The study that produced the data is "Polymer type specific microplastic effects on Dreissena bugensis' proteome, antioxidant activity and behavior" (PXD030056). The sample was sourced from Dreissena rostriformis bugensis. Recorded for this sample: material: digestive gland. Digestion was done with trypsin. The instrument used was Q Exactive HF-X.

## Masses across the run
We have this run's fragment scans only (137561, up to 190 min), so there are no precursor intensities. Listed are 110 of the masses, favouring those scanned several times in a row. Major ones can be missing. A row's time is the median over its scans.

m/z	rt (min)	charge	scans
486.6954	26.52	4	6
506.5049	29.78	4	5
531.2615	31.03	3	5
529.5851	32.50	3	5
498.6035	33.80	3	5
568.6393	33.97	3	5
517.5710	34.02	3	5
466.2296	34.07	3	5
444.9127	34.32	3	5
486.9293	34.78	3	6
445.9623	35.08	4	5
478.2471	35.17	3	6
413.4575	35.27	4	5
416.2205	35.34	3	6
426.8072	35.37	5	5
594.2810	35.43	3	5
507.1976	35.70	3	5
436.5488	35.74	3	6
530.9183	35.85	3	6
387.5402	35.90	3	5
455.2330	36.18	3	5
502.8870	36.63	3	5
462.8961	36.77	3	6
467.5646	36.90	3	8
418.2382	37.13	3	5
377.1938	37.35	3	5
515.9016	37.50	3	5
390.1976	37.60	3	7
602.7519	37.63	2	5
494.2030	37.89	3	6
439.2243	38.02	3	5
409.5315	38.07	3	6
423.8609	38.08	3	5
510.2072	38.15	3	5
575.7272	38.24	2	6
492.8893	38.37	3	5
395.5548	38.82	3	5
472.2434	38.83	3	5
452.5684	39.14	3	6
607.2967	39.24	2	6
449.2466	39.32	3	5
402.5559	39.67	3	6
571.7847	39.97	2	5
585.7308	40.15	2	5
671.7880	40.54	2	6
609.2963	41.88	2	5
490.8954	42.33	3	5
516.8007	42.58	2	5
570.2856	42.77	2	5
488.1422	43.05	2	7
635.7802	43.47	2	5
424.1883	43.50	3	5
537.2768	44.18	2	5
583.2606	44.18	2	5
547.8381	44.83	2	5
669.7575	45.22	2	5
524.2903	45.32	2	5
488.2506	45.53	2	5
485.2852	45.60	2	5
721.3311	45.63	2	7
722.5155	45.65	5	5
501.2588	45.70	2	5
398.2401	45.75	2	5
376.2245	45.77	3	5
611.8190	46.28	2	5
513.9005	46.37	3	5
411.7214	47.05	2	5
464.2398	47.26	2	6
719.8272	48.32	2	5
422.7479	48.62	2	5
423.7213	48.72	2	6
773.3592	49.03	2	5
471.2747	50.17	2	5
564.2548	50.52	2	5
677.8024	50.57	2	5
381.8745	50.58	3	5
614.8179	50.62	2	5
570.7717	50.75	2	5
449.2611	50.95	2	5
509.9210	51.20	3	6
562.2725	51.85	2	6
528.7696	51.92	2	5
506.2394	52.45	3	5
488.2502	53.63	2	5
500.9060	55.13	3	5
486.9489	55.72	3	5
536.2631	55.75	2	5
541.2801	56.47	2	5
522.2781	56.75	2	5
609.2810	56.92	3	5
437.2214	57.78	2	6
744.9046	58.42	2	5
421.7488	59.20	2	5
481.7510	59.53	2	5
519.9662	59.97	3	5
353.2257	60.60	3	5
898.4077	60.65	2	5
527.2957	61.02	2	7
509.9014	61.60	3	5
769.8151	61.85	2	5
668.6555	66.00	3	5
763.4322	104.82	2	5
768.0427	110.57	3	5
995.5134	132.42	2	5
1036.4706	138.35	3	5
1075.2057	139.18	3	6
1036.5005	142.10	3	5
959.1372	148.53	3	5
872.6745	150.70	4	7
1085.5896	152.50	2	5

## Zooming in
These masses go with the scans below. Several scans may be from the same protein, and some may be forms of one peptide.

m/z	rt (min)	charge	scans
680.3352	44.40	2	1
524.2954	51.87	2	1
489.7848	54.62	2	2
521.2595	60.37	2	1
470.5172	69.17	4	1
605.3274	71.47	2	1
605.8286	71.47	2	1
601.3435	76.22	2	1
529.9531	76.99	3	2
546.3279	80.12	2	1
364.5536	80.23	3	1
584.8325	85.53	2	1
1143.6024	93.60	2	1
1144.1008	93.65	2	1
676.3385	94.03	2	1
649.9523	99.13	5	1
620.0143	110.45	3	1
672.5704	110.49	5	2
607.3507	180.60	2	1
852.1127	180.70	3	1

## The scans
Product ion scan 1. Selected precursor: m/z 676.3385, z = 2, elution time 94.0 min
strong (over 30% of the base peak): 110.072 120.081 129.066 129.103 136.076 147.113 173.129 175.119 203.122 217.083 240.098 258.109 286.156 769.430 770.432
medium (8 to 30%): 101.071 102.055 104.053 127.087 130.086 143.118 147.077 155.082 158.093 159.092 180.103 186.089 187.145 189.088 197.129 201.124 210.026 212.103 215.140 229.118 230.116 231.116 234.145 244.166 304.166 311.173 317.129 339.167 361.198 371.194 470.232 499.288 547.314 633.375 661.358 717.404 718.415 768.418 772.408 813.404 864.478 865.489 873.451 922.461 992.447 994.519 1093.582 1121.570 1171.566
Labelled peaks: none made
Best candidate: no confident match

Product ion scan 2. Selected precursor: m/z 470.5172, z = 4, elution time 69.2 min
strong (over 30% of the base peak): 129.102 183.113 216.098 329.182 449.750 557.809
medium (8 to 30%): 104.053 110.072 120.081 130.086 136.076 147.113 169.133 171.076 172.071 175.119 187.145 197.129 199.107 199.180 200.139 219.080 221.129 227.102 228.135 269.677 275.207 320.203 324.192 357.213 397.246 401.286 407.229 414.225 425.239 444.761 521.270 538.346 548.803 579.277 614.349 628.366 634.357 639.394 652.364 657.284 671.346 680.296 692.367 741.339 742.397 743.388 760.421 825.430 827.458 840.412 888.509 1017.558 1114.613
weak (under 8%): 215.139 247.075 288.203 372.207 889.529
Labelled peaks: none made
Best candidate: no peptide assigned

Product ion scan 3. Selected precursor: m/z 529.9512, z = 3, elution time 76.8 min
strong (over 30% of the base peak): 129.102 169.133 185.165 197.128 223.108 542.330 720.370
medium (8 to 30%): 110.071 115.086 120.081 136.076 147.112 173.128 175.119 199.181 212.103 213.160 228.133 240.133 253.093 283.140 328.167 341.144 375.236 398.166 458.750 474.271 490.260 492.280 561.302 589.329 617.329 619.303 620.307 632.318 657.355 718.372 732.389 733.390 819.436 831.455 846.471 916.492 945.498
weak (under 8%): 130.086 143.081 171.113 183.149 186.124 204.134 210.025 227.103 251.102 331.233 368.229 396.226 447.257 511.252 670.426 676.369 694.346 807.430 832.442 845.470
Labelled peaks: none made
Best candidate: not identified

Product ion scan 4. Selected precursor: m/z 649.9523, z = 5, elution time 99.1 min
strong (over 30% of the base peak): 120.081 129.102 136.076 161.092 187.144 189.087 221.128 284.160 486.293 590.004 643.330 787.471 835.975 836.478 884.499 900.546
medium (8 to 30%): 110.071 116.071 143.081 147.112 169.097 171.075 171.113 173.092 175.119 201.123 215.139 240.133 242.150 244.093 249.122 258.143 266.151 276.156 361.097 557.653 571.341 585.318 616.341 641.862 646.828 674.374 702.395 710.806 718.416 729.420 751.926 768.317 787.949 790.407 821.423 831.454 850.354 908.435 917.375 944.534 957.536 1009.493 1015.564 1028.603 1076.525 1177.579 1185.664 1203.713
Labelled peaks:
y1 +K: 147.112
y2 +E: 276.156
y4 +PI: 486.293
y10: 1203.713
y12(2+) +EA: 702.395
y13(2+) +V: 751.926
y15(2+) +PA: 835.975
y15(3+): 557.653
y16(2+) +P: 884.499
y16(3+): 590.004
b2 +ST: 189.087
y1-H2O: 129.102
y2-H2O: 258.143
b2-H2O: 171.075
b3-H2O: 284.160
b13-H2O(2+): 646.828
a2: 161.092
int(APA): 240.133
int(PAP): 266.151
imm. H: 110.071
y15(2+) 13C: 836.478
Best candidate: STLTSDGVLHVEAPAPPAVEAPKEHLIPIEK
Est. probability: 90%
Alternatives: none in contention
From: SHSP domain-containing protein (DPMN_089062, A0A9D4KV85, Dreissena polymorpha)

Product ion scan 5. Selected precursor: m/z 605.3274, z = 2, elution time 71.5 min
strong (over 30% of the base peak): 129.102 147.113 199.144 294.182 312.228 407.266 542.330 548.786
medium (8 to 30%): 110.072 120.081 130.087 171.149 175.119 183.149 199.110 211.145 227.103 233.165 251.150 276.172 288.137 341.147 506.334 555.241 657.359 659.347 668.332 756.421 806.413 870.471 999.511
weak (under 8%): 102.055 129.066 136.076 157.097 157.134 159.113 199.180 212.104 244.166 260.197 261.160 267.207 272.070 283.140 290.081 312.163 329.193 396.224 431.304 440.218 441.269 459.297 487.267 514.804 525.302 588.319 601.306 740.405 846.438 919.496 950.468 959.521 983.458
Labelled peaks:
y1 +K: 147.113
y2 +L: 260.197
y5 +PNA: 542.330
y6 +D: 657.359
y7 +V: 756.421
y8 +N: 870.471
y9 +E: 999.511
y10(2+) +P: 548.786
b2 +LP: 211.145
b6: 668.332
y1-H2O: 129.102
y1-NH3: 130.087
y5-NH3: 525.302
a2: 183.149
int(PNA): 283.140
int(PEN): 341.147
int(PNAL): 396.224
int(PENVD): 555.241
imm. E: 102.055
Best candidate: LPENVDPNALK
Est. probability: 99%
Alternatives: none in contention
From: SHSP domain-containing protein (DPMN_089062, A0A9D4KV85, Dreissena polymorpha)

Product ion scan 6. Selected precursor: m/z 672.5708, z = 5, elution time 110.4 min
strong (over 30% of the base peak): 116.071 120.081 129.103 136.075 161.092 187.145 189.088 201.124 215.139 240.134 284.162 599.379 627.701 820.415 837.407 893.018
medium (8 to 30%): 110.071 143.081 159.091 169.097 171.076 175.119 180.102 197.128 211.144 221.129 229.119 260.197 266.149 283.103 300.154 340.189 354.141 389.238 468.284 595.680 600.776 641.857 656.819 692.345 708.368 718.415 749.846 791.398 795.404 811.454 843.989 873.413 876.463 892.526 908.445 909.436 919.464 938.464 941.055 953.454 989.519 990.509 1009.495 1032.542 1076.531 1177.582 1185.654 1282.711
Against scan 4, this peptide measures about 113.09 Da heavier. Shared peaks include scan 4's b2. Shifted by that mass, divided by the ion's charge: that scan's y1 to 260.197 (y2 here), y4 to 599.379 (y5 here), y15(2+) to 892.526 (y16(2+) here), y16(2+) to 941.055 (y17(2+) here), y16(3+) to 627.701 (y17(3+) here).
Labelled peaks:
y2 +KL: 260.197
y3 +E: 389.238
y5 +PI: 599.379
y15(2+): 843.989
y16(2+) +P: 892.526
y17(2+) +P: 941.055
y17(3+): 627.701
b2 +ST: 189.088
b2-H2O: 171.076
b3-H2O: 284.162
a2: 161.092
int(APA): 240.134
int(PAP): 266.149
int(VEA): 300.154
int(PIE): 340.189
int(PIEK): 468.284
imm. H: 110.071
Best candidate: STLTSDGVLHVEAPAPPAVEAPKEHLIPIEKL
Est. probability: 60%
Alternatives: none in contention
From: SHSP domain-containing protein (DPMN_089062, A0A9D4KV85, Dreissena polymorpha), if the peptide is right

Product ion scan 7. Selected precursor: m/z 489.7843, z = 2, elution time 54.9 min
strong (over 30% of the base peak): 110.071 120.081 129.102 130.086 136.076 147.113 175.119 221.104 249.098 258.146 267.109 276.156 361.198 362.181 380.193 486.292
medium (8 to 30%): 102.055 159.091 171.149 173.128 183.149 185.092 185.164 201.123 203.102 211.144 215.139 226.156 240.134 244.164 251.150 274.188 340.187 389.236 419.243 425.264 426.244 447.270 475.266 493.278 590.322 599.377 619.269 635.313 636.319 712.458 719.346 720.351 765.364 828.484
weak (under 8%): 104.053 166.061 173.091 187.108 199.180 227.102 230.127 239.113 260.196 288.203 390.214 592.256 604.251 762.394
Against scan 4, this peptide measures about 2267.17 Da lighter. Recurring here: scan 4's y1, y2 and y4.
Labelled peaks:
y1 +K: 147.113
y2 +E: 276.156
y3 +I: 389.236
y4 +P: 486.292
y5 +I: 599.377
y6 +L: 712.458
y7(2+) +H: 425.264
b2 +EH: 267.109
b3 +L: 380.193
b4 +I: 493.278
y1-H2O: 129.102
y1-NH3: 130.086
y2-H2O: 258.146
b2-H2O: 249.098
b3-H2O: 362.181
b4-H2O: 475.266
a1: 102.055
a2: 239.113
int(IP-CO): 183.149
int(IP): 211.144
int(HL): 251.150
int(PIE): 340.187
imm. H: 110.071
Best candidate: EHLIPIEK
Est. probability: 99%
Alternatives: none in contention
From: SHSP domain-containing protein (DPMN_089062, A0A9D4KV85, Dreissena polymorpha)

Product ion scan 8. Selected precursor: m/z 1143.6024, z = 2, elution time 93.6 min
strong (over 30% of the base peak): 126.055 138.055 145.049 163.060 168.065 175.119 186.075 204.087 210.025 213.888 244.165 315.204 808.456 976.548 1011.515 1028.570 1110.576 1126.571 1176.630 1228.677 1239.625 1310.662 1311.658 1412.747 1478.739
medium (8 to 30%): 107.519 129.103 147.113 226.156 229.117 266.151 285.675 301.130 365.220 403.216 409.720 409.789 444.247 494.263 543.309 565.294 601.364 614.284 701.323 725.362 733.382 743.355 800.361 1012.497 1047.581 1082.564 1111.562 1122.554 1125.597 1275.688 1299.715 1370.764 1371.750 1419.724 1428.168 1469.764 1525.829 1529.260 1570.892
Labelled peaks:
y1 +K: 147.113
y2 +P: 244.165
y3 +A: 315.204
y4 +E: 444.247
y5 +V: 543.309
y8 +PPA: 808.456
y10 +PA: 976.548
y11 +A: 1047.581
y12 +E: 1176.630
y13 +V: 1275.688
y14 +H: 1412.747
y15 +L: 1525.829
b4: 403.216
b10: 1011.515
b11 +V: 1110.576
b12 +E: 1239.625
b13 +A: 1310.662
b15 +PA: 1478.739
y1-H2O: 129.103
y2-H2O: 226.156
b8-H2O: 743.355
int(PAP): 266.151
int(PPAV): 365.220
int(PPAVE): 494.263
int(PPAVEA): 565.294
b13 13C: 1311.658
Best candidate: STLTSDGVLHVEAPAPPAVEAPK
Est. probability: 99%
Alternatives: none in contention
From: SHSP domain-containing protein (DPMN_089062, A0A9D4KV85, Dreissena polymorpha)

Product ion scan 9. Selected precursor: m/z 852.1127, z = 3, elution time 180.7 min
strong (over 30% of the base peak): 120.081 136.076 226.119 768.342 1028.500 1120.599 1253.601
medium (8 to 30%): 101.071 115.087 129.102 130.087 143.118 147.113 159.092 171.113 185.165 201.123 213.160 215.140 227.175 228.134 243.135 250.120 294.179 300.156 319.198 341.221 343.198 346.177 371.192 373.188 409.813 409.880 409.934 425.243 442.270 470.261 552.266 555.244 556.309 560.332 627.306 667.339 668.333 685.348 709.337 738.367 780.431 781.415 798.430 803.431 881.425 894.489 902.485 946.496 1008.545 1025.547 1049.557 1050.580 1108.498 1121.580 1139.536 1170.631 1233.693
Labelled peaks:
y1 +K: 147.113
y2 +F: 294.179
y4 +EE: 552.266
y6 +TD: 768.342
y7 +L: 881.425
y8 +F: 1028.500
y10 +PQ: 1253.601
y10(2+): 627.306
b2 +EI: 243.135
b6: 685.348
b7 +I: 798.430
b9 +IN: 1025.547
y1-H2O: 129.102
y1-NH3: 130.087
y9-NH3: 1139.536
b5-NH3: 555.244
b6-H2O: 667.339
b6-NH3: 668.333
b7-H2O: 780.431
b7-NH3: 781.415
b8-NH3: 894.489
b9-NH3: 1008.545
b10-H2O: 1170.631
a2: 215.140
int(PQ): 226.119
int(LI): 227.175
int(NL): 228.134
int(NLI): 341.221
int(PQF): 373.188
imm. Q: 101.071
imm. F: 120.081
imm. Y: 136.076
Best candidate: EITNNLIINYLPQFLTDEEFK
Est. probability: 90%
Alternatives: none in contention
From: RRM domain-containing protein (DPMN_147578, A0A9D4F801, Dreissena polymorpha)

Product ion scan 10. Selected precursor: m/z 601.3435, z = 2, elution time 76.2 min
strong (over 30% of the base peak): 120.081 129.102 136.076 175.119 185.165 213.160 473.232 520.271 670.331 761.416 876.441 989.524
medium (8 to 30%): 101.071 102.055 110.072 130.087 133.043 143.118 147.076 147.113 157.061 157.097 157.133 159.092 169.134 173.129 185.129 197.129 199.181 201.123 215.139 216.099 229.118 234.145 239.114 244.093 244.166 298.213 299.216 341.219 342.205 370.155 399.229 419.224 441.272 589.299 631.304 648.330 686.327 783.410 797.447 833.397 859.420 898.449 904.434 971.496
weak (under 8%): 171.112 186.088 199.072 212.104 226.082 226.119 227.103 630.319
Labelled peaks:
y1 +K: 147.113
y2 +S: 234.145
y4 +GQ: 419.224
y5 +T: 520.271
y6 +Q: 648.330
y7 +L: 761.416
y8 +D: 876.441
y9 +I: 989.524
b2 +VL: 213.160
b4 +ID: 441.272
y1-H2O: 129.102
y1-NH3: 130.087
y6-H2O: 630.319
y6-NH3: 631.304
y8-NH3: 859.420
a2: 185.165
imm. Q: 101.071
Best candidate: VLIDLQTGQSK
Est. probability: 99%
Alternatives: none in contention
From: RRM domain-containing protein (DPMN_147578, A0A9D4F801, Dreissena polymorpha)

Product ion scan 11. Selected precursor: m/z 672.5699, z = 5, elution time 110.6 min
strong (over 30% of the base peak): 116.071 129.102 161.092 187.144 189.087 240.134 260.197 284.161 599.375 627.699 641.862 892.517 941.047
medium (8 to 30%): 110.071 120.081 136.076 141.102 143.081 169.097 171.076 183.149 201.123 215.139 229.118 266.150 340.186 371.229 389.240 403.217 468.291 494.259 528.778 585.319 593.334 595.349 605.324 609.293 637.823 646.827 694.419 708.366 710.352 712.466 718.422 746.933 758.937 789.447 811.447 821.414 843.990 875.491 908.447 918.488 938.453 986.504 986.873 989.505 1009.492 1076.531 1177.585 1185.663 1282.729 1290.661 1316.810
Relative to scan 4, this peptide measures about 113.09 Da heavier. The peaks in common include scan 4's b2. Shifted by that mass, divided by the ion's charge: that scan's y1 to 260.197 (y2 here), y2 to 389.240 (y3 here), y4 to 599.375 (y5 here), y12(2+) to 758.937 (y13(2+) here), y15(2+) to 892.517 (y16(2+) here).
Labelled peaks:
y2 +KL: 260.197
y3 +E: 389.240
y5 +PI: 599.375
y6 +I: 712.466
y12(2+): 694.419
y13(2+) +E: 758.937
y15(2+) +AV: 843.990
y16(2+) +P: 892.517
y16(3+): 595.349
y17(2+) +P: 941.047
y17(3+): 627.699
b2 +ST: 189.087
b4 +LT: 403.217
b20(2+): 986.504
y3-H2O: 371.229
b2-H2O: 171.076
b3-H2O: 284.161
b13-H2O(2+): 646.827
a2: 161.092
int(AP-CO): 141.102
int(AP): 169.097
int(TL-CO): 187.144
int(VE-CO): 201.123
int(TL): 215.139
int(VE): 229.118
int(APA): 240.134
int(PAP): 266.150
int(PIE): 340.186
int(PPAVE): 494.259
int(PKEHLI): 718.422
imm. H: 110.071
Best candidate: STLTSDGVLHVEAPAPPAVEAPKEHLIPIEKL
Est. probability: 90%
Alternatives: none in contention
From: SHSP domain-containing protein (DPMN_089062, A0A9D4KV85, Dreissena polymorpha)

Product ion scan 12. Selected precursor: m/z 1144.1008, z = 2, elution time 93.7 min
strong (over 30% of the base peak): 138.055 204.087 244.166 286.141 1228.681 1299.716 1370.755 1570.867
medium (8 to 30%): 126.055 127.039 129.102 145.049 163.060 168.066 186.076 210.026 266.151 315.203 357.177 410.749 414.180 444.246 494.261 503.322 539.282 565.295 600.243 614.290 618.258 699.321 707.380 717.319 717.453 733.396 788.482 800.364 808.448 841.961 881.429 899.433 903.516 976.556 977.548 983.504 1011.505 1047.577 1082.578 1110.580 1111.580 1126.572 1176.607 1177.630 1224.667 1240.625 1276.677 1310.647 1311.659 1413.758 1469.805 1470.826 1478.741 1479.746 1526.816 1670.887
Labelled peaks:
y2 +PK: 244.166
y3 +A: 315.203
y4 +E: 444.246
y8: 808.448
y10 +PA: 976.556
y11 +A: 1047.577
y12 +E: 1176.607
b10: 1011.505
b11 +V: 1110.580
b13 +EA: 1310.647
b15 +PA: 1478.741
y1-H2O: 129.102
a10: 983.504
a11: 1082.578
b11 13C: 1111.580
b13 13C: 1311.659
b15 13C: 1479.746
Best candidate: STLTSDGVLHVEAPAPPAVEAPK isolated at M+1
Est. probability: 80%
Alternatives: none in contention
From: SHSP domain-containing protein (DPMN_089062, A0A9D4KV85, Dreissena polymorpha), if the peptide is right

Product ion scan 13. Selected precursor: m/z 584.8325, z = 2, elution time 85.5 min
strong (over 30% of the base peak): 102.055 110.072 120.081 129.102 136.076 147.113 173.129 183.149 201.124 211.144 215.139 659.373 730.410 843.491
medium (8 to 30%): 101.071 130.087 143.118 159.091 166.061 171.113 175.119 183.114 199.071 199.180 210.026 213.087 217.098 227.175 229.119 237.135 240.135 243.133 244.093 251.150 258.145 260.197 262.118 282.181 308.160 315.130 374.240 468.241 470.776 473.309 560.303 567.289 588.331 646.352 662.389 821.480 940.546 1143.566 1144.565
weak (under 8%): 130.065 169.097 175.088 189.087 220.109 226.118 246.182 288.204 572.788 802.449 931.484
Labelled peaks:
y1 +K: 147.113
y2 +L: 260.197
y3 +N: 374.240
y4 +V: 473.309
y5 +D: 588.331
y6 +A: 659.373
y7 +A: 730.410
y8 +L: 843.491
y9 +P: 940.546
y9(2+): 470.776
b2 +EV: 229.119
y1-H2O: 129.102
y1-NH3: 130.087
b3-H2O: 308.160
a1: 102.055
a2: 201.124
int(PLA): 282.181
Best candidate: EVPLAADVNLK
Est. probability: 99%
Alternatives: none in contention
From: Katanin p60 ATPase-containing subunit A1 (KATNA1, A0A9D4HPF1, Dreissena polymorpha)

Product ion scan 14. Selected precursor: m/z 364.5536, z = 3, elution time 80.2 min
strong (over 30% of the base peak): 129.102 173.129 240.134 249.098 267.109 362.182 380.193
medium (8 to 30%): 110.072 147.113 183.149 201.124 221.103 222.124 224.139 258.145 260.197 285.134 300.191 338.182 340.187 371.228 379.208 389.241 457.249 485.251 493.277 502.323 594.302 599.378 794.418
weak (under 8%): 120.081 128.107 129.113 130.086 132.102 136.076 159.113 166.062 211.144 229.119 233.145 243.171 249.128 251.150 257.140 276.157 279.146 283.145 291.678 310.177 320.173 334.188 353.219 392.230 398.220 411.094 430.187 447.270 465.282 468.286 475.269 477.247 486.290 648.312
Relative to scan 7, this peptide measures about 113.08 Da heavier. Shared peaks include scan 7's b2, b3 and b4. Moved by the same mass: that scan's y1 to 260.197 (y2 here), y2 to 389.241 (y3 here), y3 to 502.323 (y4 here), y4 to 599.378 (y5 here).
Labelled peaks:
y1 +L: 132.102
y2 +K: 260.197
y3 +E: 389.241
y4 +I: 502.323
y5 +P: 599.378
y5(2+): 300.191
b2 +EH: 267.109
b3 +L: 380.193
b4 +I: 493.277
y2-NH3: 243.171
y3-H2O: 371.228
y5-NH3(2+): 291.678
b2-H2O: 249.098
b3-H2O: 362.182
b4-H2O: 475.269
a4: 465.282
int(IP-CO): 183.149
int(IP): 211.144
int(EK-H2O): 240.134
int(HL): 251.150
int(EK): 258.145
int(PIE): 340.187
imm. H: 110.072
Best candidate: EHLIPIEKL
Est. probability: 99%
Alternatives: none in contention
From: SHSP domain-containing protein (DPMN_089062, A0A9D4KV85, Dreissena polymorpha)

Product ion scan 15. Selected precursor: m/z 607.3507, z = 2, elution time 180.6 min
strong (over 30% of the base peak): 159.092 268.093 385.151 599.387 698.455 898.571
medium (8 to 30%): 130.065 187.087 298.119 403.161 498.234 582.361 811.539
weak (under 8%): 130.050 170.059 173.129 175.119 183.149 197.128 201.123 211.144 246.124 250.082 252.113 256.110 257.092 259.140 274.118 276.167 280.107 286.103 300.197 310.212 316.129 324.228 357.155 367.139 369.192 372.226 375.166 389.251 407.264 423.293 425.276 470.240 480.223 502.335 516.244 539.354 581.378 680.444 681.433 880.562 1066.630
Labelled peaks:
y1 +R: 175.119
y2 +T: 276.167
y3 +L: 389.251
y4 +L: 502.335
y5 +P: 599.387
y5(2+): 300.197
y6 +V: 698.455
y7 +L: 811.539
y8 +S: 898.571
b1 +(+42.01)-S: 130.050
b2 +W: 316.129
b3 +S: 403.161
b4 +L: 516.244
y2-NH3: 259.140
y3-NH3: 372.226
y5-H2O: 581.378
y5-NH3: 582.361
y6-H2O: 680.444
y6-NH3: 681.433
y8-H2O: 880.562
y9-H2O: 1066.630
b2-H2O: 298.119
b3-H2O: 385.151
b4-H2O: 498.234
a3: 375.166
int(SL-CO): 173.129
int(PL-CO): 183.149
int(VP): 197.128
int(SL): 201.123
int(PL): 211.144
int(WS-CO): 246.124
int(WS-H2O): 256.110
int(WS): 274.118
int(LVP): 310.212
int(PLL): 324.228
int(LVPL): 423.293
int(PLLT): 425.276
imm. W: 159.092
Best candidate: (+42.01)-SWSLVPLLTR
Est. probability: 99%
Alternatives: none in contention
From: SHSP domain-containing protein (DPMN_089062, A0A9D4KV85, Dreissena polymorpha)

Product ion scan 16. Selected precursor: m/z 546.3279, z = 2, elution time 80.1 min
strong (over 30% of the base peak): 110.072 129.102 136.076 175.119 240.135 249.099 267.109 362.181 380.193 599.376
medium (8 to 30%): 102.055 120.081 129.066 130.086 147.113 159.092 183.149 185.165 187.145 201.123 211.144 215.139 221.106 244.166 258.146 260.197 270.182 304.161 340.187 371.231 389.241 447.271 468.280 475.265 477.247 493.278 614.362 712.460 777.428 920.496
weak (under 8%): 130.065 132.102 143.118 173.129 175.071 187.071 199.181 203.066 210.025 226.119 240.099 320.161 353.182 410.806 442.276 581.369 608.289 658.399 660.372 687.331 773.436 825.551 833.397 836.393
Same neutral mass as scan 14, at another charge and at about the same time. The peaks in common include scan 14's b2, b3, b4, y1, y2, y3 and y5.
Labelled peaks:
y1 +L: 132.102
y2 +K: 260.197
y3 +E: 389.241
y5 +PI: 599.376
y6 +I: 712.460
y7 +L: 825.551
b2 +EH: 267.109
b3 +L: 380.193
b4 +I: 493.278
y3-H2O: 371.231
y5-H2O: 581.369
b2-H2O: 249.099
b3-H2O: 362.181
b4-H2O: 475.265
a1: 102.055
int(PIE): 340.187
int(PIEK): 468.280
imm. H: 110.072
Best candidate: EHLIPIEKL
Est. probability: 99%
Alternatives: none in contention
From: SHSP domain-containing protein (DPMN_089062, A0A9D4KV85, Dreissena polymorpha)

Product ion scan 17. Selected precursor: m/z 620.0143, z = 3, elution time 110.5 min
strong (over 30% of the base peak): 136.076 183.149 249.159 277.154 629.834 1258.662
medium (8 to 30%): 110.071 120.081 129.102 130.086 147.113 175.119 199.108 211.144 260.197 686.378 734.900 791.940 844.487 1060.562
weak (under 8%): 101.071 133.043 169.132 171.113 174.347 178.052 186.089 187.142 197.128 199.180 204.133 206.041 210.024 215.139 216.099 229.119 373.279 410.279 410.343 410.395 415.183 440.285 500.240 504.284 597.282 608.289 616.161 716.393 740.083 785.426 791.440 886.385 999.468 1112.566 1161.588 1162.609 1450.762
Labelled peaks:
y1 +K: 147.113
y2 +L: 260.197
y3 +L: 373.279
y3(2+): 187.142
y7: 844.487
y9 +TD: 1060.562
y10 +T: 1161.588
y11 +P: 1258.662
y11(2+): 629.834
y12(2+) +L: 686.378
y13(2+) +P: 734.900
y14(2+) +I: 791.440
b2 +IY: 277.154
y1-H2O: 129.102
y1-NH3: 130.086
y13-H2O: 1450.762
a2: 249.159
int(PT-CO): 171.113
int(IP-CO): 183.149
int(PT): 199.108
int(IP): 211.144
int(PTTD): 415.183
imm. Y: 136.076
y14(2+) 13C: 791.940
Best candidate: IYIPLPTTDGREELLK
Est. probability: 99%
Alternatives: none in contention
From: Katanin p60 ATPase-containing subunit A1 (KATNA1, A0A9D4HPF1, Dreissena polymorpha)

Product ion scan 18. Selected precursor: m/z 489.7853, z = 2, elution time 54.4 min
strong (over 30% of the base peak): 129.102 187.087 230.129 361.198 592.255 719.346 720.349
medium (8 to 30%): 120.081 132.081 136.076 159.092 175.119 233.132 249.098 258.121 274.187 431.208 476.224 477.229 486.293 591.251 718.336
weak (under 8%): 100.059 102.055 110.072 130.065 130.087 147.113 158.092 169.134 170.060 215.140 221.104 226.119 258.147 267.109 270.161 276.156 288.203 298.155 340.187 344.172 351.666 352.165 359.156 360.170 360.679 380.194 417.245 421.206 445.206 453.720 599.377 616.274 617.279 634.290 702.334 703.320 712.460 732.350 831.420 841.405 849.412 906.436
Same precursor as scan 7. The peaks in common include scan 7's b2, b3, y1, y2, y4, y5 and y6.
Labelled peaks:
y1 +K: 147.113
y2 +E: 276.156
y4 +PI: 486.293
y5 +I: 599.377
y6 +L: 712.460
b2 +EH: 267.109
b3 +L: 380.194
y1-H2O: 129.102
y1-NH3: 130.087
y2-H2O: 258.147
b2-H2O: 249.098
a1: 102.055
imm. H: 110.072
Best candidate: EHLIPIEK
Est. probability: 90%
Alternatives: none in contention
From: SHSP domain-containing protein (DPMN_089062, A0A9D4KV85, Dreissena polymorpha)
Further peaks fit a co-eluting peptide: AWKDDWR [z=2] - y1 175.119, y2 361.198, y3 476.224, y4 591.251, b5 616.274, y5 719.346

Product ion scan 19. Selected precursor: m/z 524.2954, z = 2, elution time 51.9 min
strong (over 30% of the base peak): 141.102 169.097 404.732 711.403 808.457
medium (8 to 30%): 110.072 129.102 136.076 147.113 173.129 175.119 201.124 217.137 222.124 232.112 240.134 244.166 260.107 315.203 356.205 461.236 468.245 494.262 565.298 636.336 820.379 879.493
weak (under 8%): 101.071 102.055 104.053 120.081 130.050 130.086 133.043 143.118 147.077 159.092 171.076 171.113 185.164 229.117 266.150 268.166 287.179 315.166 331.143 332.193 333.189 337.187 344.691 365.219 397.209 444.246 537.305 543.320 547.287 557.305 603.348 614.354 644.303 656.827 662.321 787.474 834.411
Compared with scan 8, this peptide measures about 1238.61 Da lighter. Recurring here: scan 8's y1, y2, y3, y4 and y8.
Labelled peaks:
y1 +K: 147.113
y2 +P: 244.166
y3 +A: 315.203
y4 +E: 444.246
y6 +AV: 614.354
y7 +P: 711.403
y7(2+): 356.205
y8 +P: 808.457
y8(2+): 404.732
y9 +A: 879.493
b2 +AP: 169.097
b3 +A: 240.134
b4 +P: 337.187
y1-H2O: 129.102
y1-NH3: 130.086
b3-H2O: 222.124
a2: 141.102
int(AV-CO): 143.118
int(AV): 171.113
int(VE-CO): 201.124
int(VE): 229.117
int(PAP): 266.150
int(PAV): 268.166
int(PPAV): 365.219
int(PAVE): 397.209
int(PAVEA): 468.245
int(PPAVE): 494.262
int(PPAVEA): 565.298
imm. E: 102.055
Best candidate: APAPPAVEAPK
Est. probability: 99%
Alternatives: none in contention
From: SHSP domain-containing protein (DPMN_089062, A0A9D4KV85, Dreissena polymorpha)

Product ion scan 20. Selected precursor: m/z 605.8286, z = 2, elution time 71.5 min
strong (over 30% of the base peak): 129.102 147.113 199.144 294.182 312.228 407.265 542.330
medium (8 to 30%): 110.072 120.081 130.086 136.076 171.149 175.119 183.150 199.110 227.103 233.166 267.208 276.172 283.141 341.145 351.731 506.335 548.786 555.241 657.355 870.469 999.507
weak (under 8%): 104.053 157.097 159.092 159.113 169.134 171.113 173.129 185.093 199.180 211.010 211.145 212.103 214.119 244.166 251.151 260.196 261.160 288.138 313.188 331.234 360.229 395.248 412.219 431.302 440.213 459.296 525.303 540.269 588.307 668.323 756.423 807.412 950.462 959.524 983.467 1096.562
Labelled peaks:
y1 +K: 147.113
y2 +L: 260.196
y3 +A: 331.234
y5 +PN: 542.330
y6 +D: 657.355
y7 +V: 756.423
y8 +N: 870.469
y9 +E: 999.507
y10 +P: 1096.562
y10(2+): 548.786
b2 +LP: 211.145
b6: 668.323
b9 +PNA: 950.462
y1-H2O: 129.102
y1-NH3: 130.086
y5-NH3: 525.303
y10-NH3(2+): 540.269
a2: 183.150
int(PNA): 283.141
int(PEN): 341.145
int(PENV): 440.213
int(PENVD): 555.241
Best candidate: LPENVDPNALK isolated at M+1
Est. probability: 99%
Alternatives: none in contention
From: SHSP domain-containing protein (DPMN_089062, A0A9D4KV85, Dreissena polymorpha)

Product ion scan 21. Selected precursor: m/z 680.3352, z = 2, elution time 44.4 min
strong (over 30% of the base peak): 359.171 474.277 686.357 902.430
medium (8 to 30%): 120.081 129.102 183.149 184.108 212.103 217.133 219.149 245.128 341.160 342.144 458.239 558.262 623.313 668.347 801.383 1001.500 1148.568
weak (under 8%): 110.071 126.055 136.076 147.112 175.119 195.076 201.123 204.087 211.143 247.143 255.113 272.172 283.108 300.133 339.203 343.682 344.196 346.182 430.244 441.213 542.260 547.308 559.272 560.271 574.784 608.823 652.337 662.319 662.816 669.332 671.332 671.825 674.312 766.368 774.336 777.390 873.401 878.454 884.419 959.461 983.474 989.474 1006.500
Labelled peaks:
y1 +K: 147.112
y4 +GNR: 474.277
y6 +PD: 686.357
y6(2+): 343.682
y7 +D: 801.383
y8 +T: 902.430
y9 +V: 1001.500
y10 +F: 1148.568
y10(2+): 574.784
y11(2+) +P: 623.313
b2 +NP: 212.103
b3 +F: 359.171
b4 +V: 458.239
b6 +TD: 674.312
y1-H2O: 129.102
y6-H2O: 668.347
y6-NH3: 669.332
y8-H2O: 884.419
b2-NH3: 195.076
b3-H2O: 341.160
b3-NH3: 342.144
b4-NH3: 441.213
b5-NH3: 542.260
a2: 184.108
a4: 430.244
parent-H2O(2+): 671.332
parent-NH3(2+): 671.825
int(VT): 201.123
int(PF-CO): 217.133
int(FV-CO): 219.149
int(PF): 245.128
int(FV): 247.143
int(PFV): 344.196
int(PFVTD): 560.271
imm. F: 120.081
Best candidate: NPFVTDPDGNRK
Est. probability: 99%
Alternatives: none in contention
From: SHSP domain-containing protein (DPMN_089062, A0A9D4KV85, Dreissena polymorpha)

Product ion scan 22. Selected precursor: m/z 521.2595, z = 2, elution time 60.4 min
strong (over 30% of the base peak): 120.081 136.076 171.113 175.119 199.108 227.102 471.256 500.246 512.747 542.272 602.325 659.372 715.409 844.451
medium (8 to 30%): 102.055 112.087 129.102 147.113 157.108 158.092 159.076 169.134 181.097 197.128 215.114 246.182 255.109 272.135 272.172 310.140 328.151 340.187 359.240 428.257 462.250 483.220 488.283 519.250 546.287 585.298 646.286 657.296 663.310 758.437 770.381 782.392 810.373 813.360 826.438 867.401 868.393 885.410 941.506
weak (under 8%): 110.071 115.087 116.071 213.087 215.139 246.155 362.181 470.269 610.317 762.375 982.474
Labelled peaks:
y1 +R: 175.119
y4 +YFG: 542.272
y5 +D: 657.296
y6 +L: 770.381
y7 +D: 885.410
b2 +RD: 272.135
b4 +LD: 500.246
b5 +Y: 663.310
b6 +F: 810.373
b7 +G: 867.401
y1-H2O: 157.108
y1-NH3: 158.092
y2-NH3: 215.114
y3-NH3: 362.181
b2-NH3: 255.109
b4-NH3: 483.220
b5-NH3: 646.286
parent-NH3(2+): 512.747
imm. R-NH3: 112.087
imm. F: 120.081
imm. Y: 136.076
Best candidate: RDLDYFGR
Est. probability: 99%
Alternatives: none in contention
From: SHSP domain-containing protein (DPMN_089062, A0A9D4KV85, Dreissena polymorpha)

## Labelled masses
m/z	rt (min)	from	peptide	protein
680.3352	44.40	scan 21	NPFVTDPDGNRK	SHSP domain-containing protein (A0A9D4KV85)
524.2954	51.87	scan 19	APAPPAVEAPK	SHSP domain-containing protein (A0A9D4KV85)
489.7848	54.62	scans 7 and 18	EHLIPIEK	SHSP domain-containing protein (A0A9D4KV85)
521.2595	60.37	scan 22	RDLDYFGR	SHSP domain-containing protein (A0A9D4KV85)
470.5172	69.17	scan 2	no label	-
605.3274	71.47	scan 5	LPENVDPNALK	SHSP domain-containing protein (A0A9D4KV85)
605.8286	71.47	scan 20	LPENVDPNALK isolated at M+1	SHSP domain-containing protein (A0A9D4KV85)
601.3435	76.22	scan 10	VLIDLQTGQSK	RRM domain-containing protein (A0A9D4F801)
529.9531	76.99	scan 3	no label	-
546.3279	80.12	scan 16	EHLIPIEKL	SHSP domain-containing protein (A0A9D4KV85)
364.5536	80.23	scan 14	EHLIPIEKL	SHSP domain-containing protein (A0A9D4KV85)
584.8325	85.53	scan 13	EVPLAADVNLK	KATNA1
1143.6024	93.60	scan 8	STLTSDGVLHVEAPAPPAVEAPK	SHSP domain-containing protein (A0A9D4KV85)
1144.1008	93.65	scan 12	STLTSDGVLHVEAPAPPAVEAPK isolated at M+1 (uncertain)	SHSP domain-containing protein (A0A9D4KV85), if the peptide is right
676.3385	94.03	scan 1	no label	-
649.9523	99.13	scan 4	STLTSDGVLHVEAPAPPAVEAPKEHLIPIEK	SHSP domain-containing protein (A0A9D4KV85)
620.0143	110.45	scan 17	IYIPLPTTDGREELLK	KATNA1
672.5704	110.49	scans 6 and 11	STLTSDGVLHVEAPAPPAVEAPKEHLIPIEKL	SHSP domain-containing protein (A0A9D4KV85)
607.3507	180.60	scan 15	(+42.01)-SWSLVPLLTR	SHSP domain-containing protein (A0A9D4KV85)
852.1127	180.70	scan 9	EITNNLIINYLPQFLTDEEFK	RRM domain-containing protein (A0A9D4F801)

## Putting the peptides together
- Scans 4, 5, 7, 8, 11, 14, 15, 16, 18, 19, 20, 21 and 22: 10 peptides of SHSP domain-containing protein (DPMN_089062, A0A9D4KV85, Dreissena polymorpha). These scans cover residues 2-18, 71-82 and 131-173 of its 173 residues. Scans 6 and 12 may belong here too.
- Scans 9 and 10: 2 peptides of RRM domain-containing protein (DPMN_147578, A0A9D4F801, Dreissena polymorpha). These scans cover residues 5-25 and 125-135 of its 364 residues.
- Scans 13 and 17: 2 peptides of Katanin p60 ATPase-containing subunit A1 (KATNA1, A0A9D4HPF1, Dreissena polymorpha). These scans cover residues 385-400 and 405-415 of its 499 residues.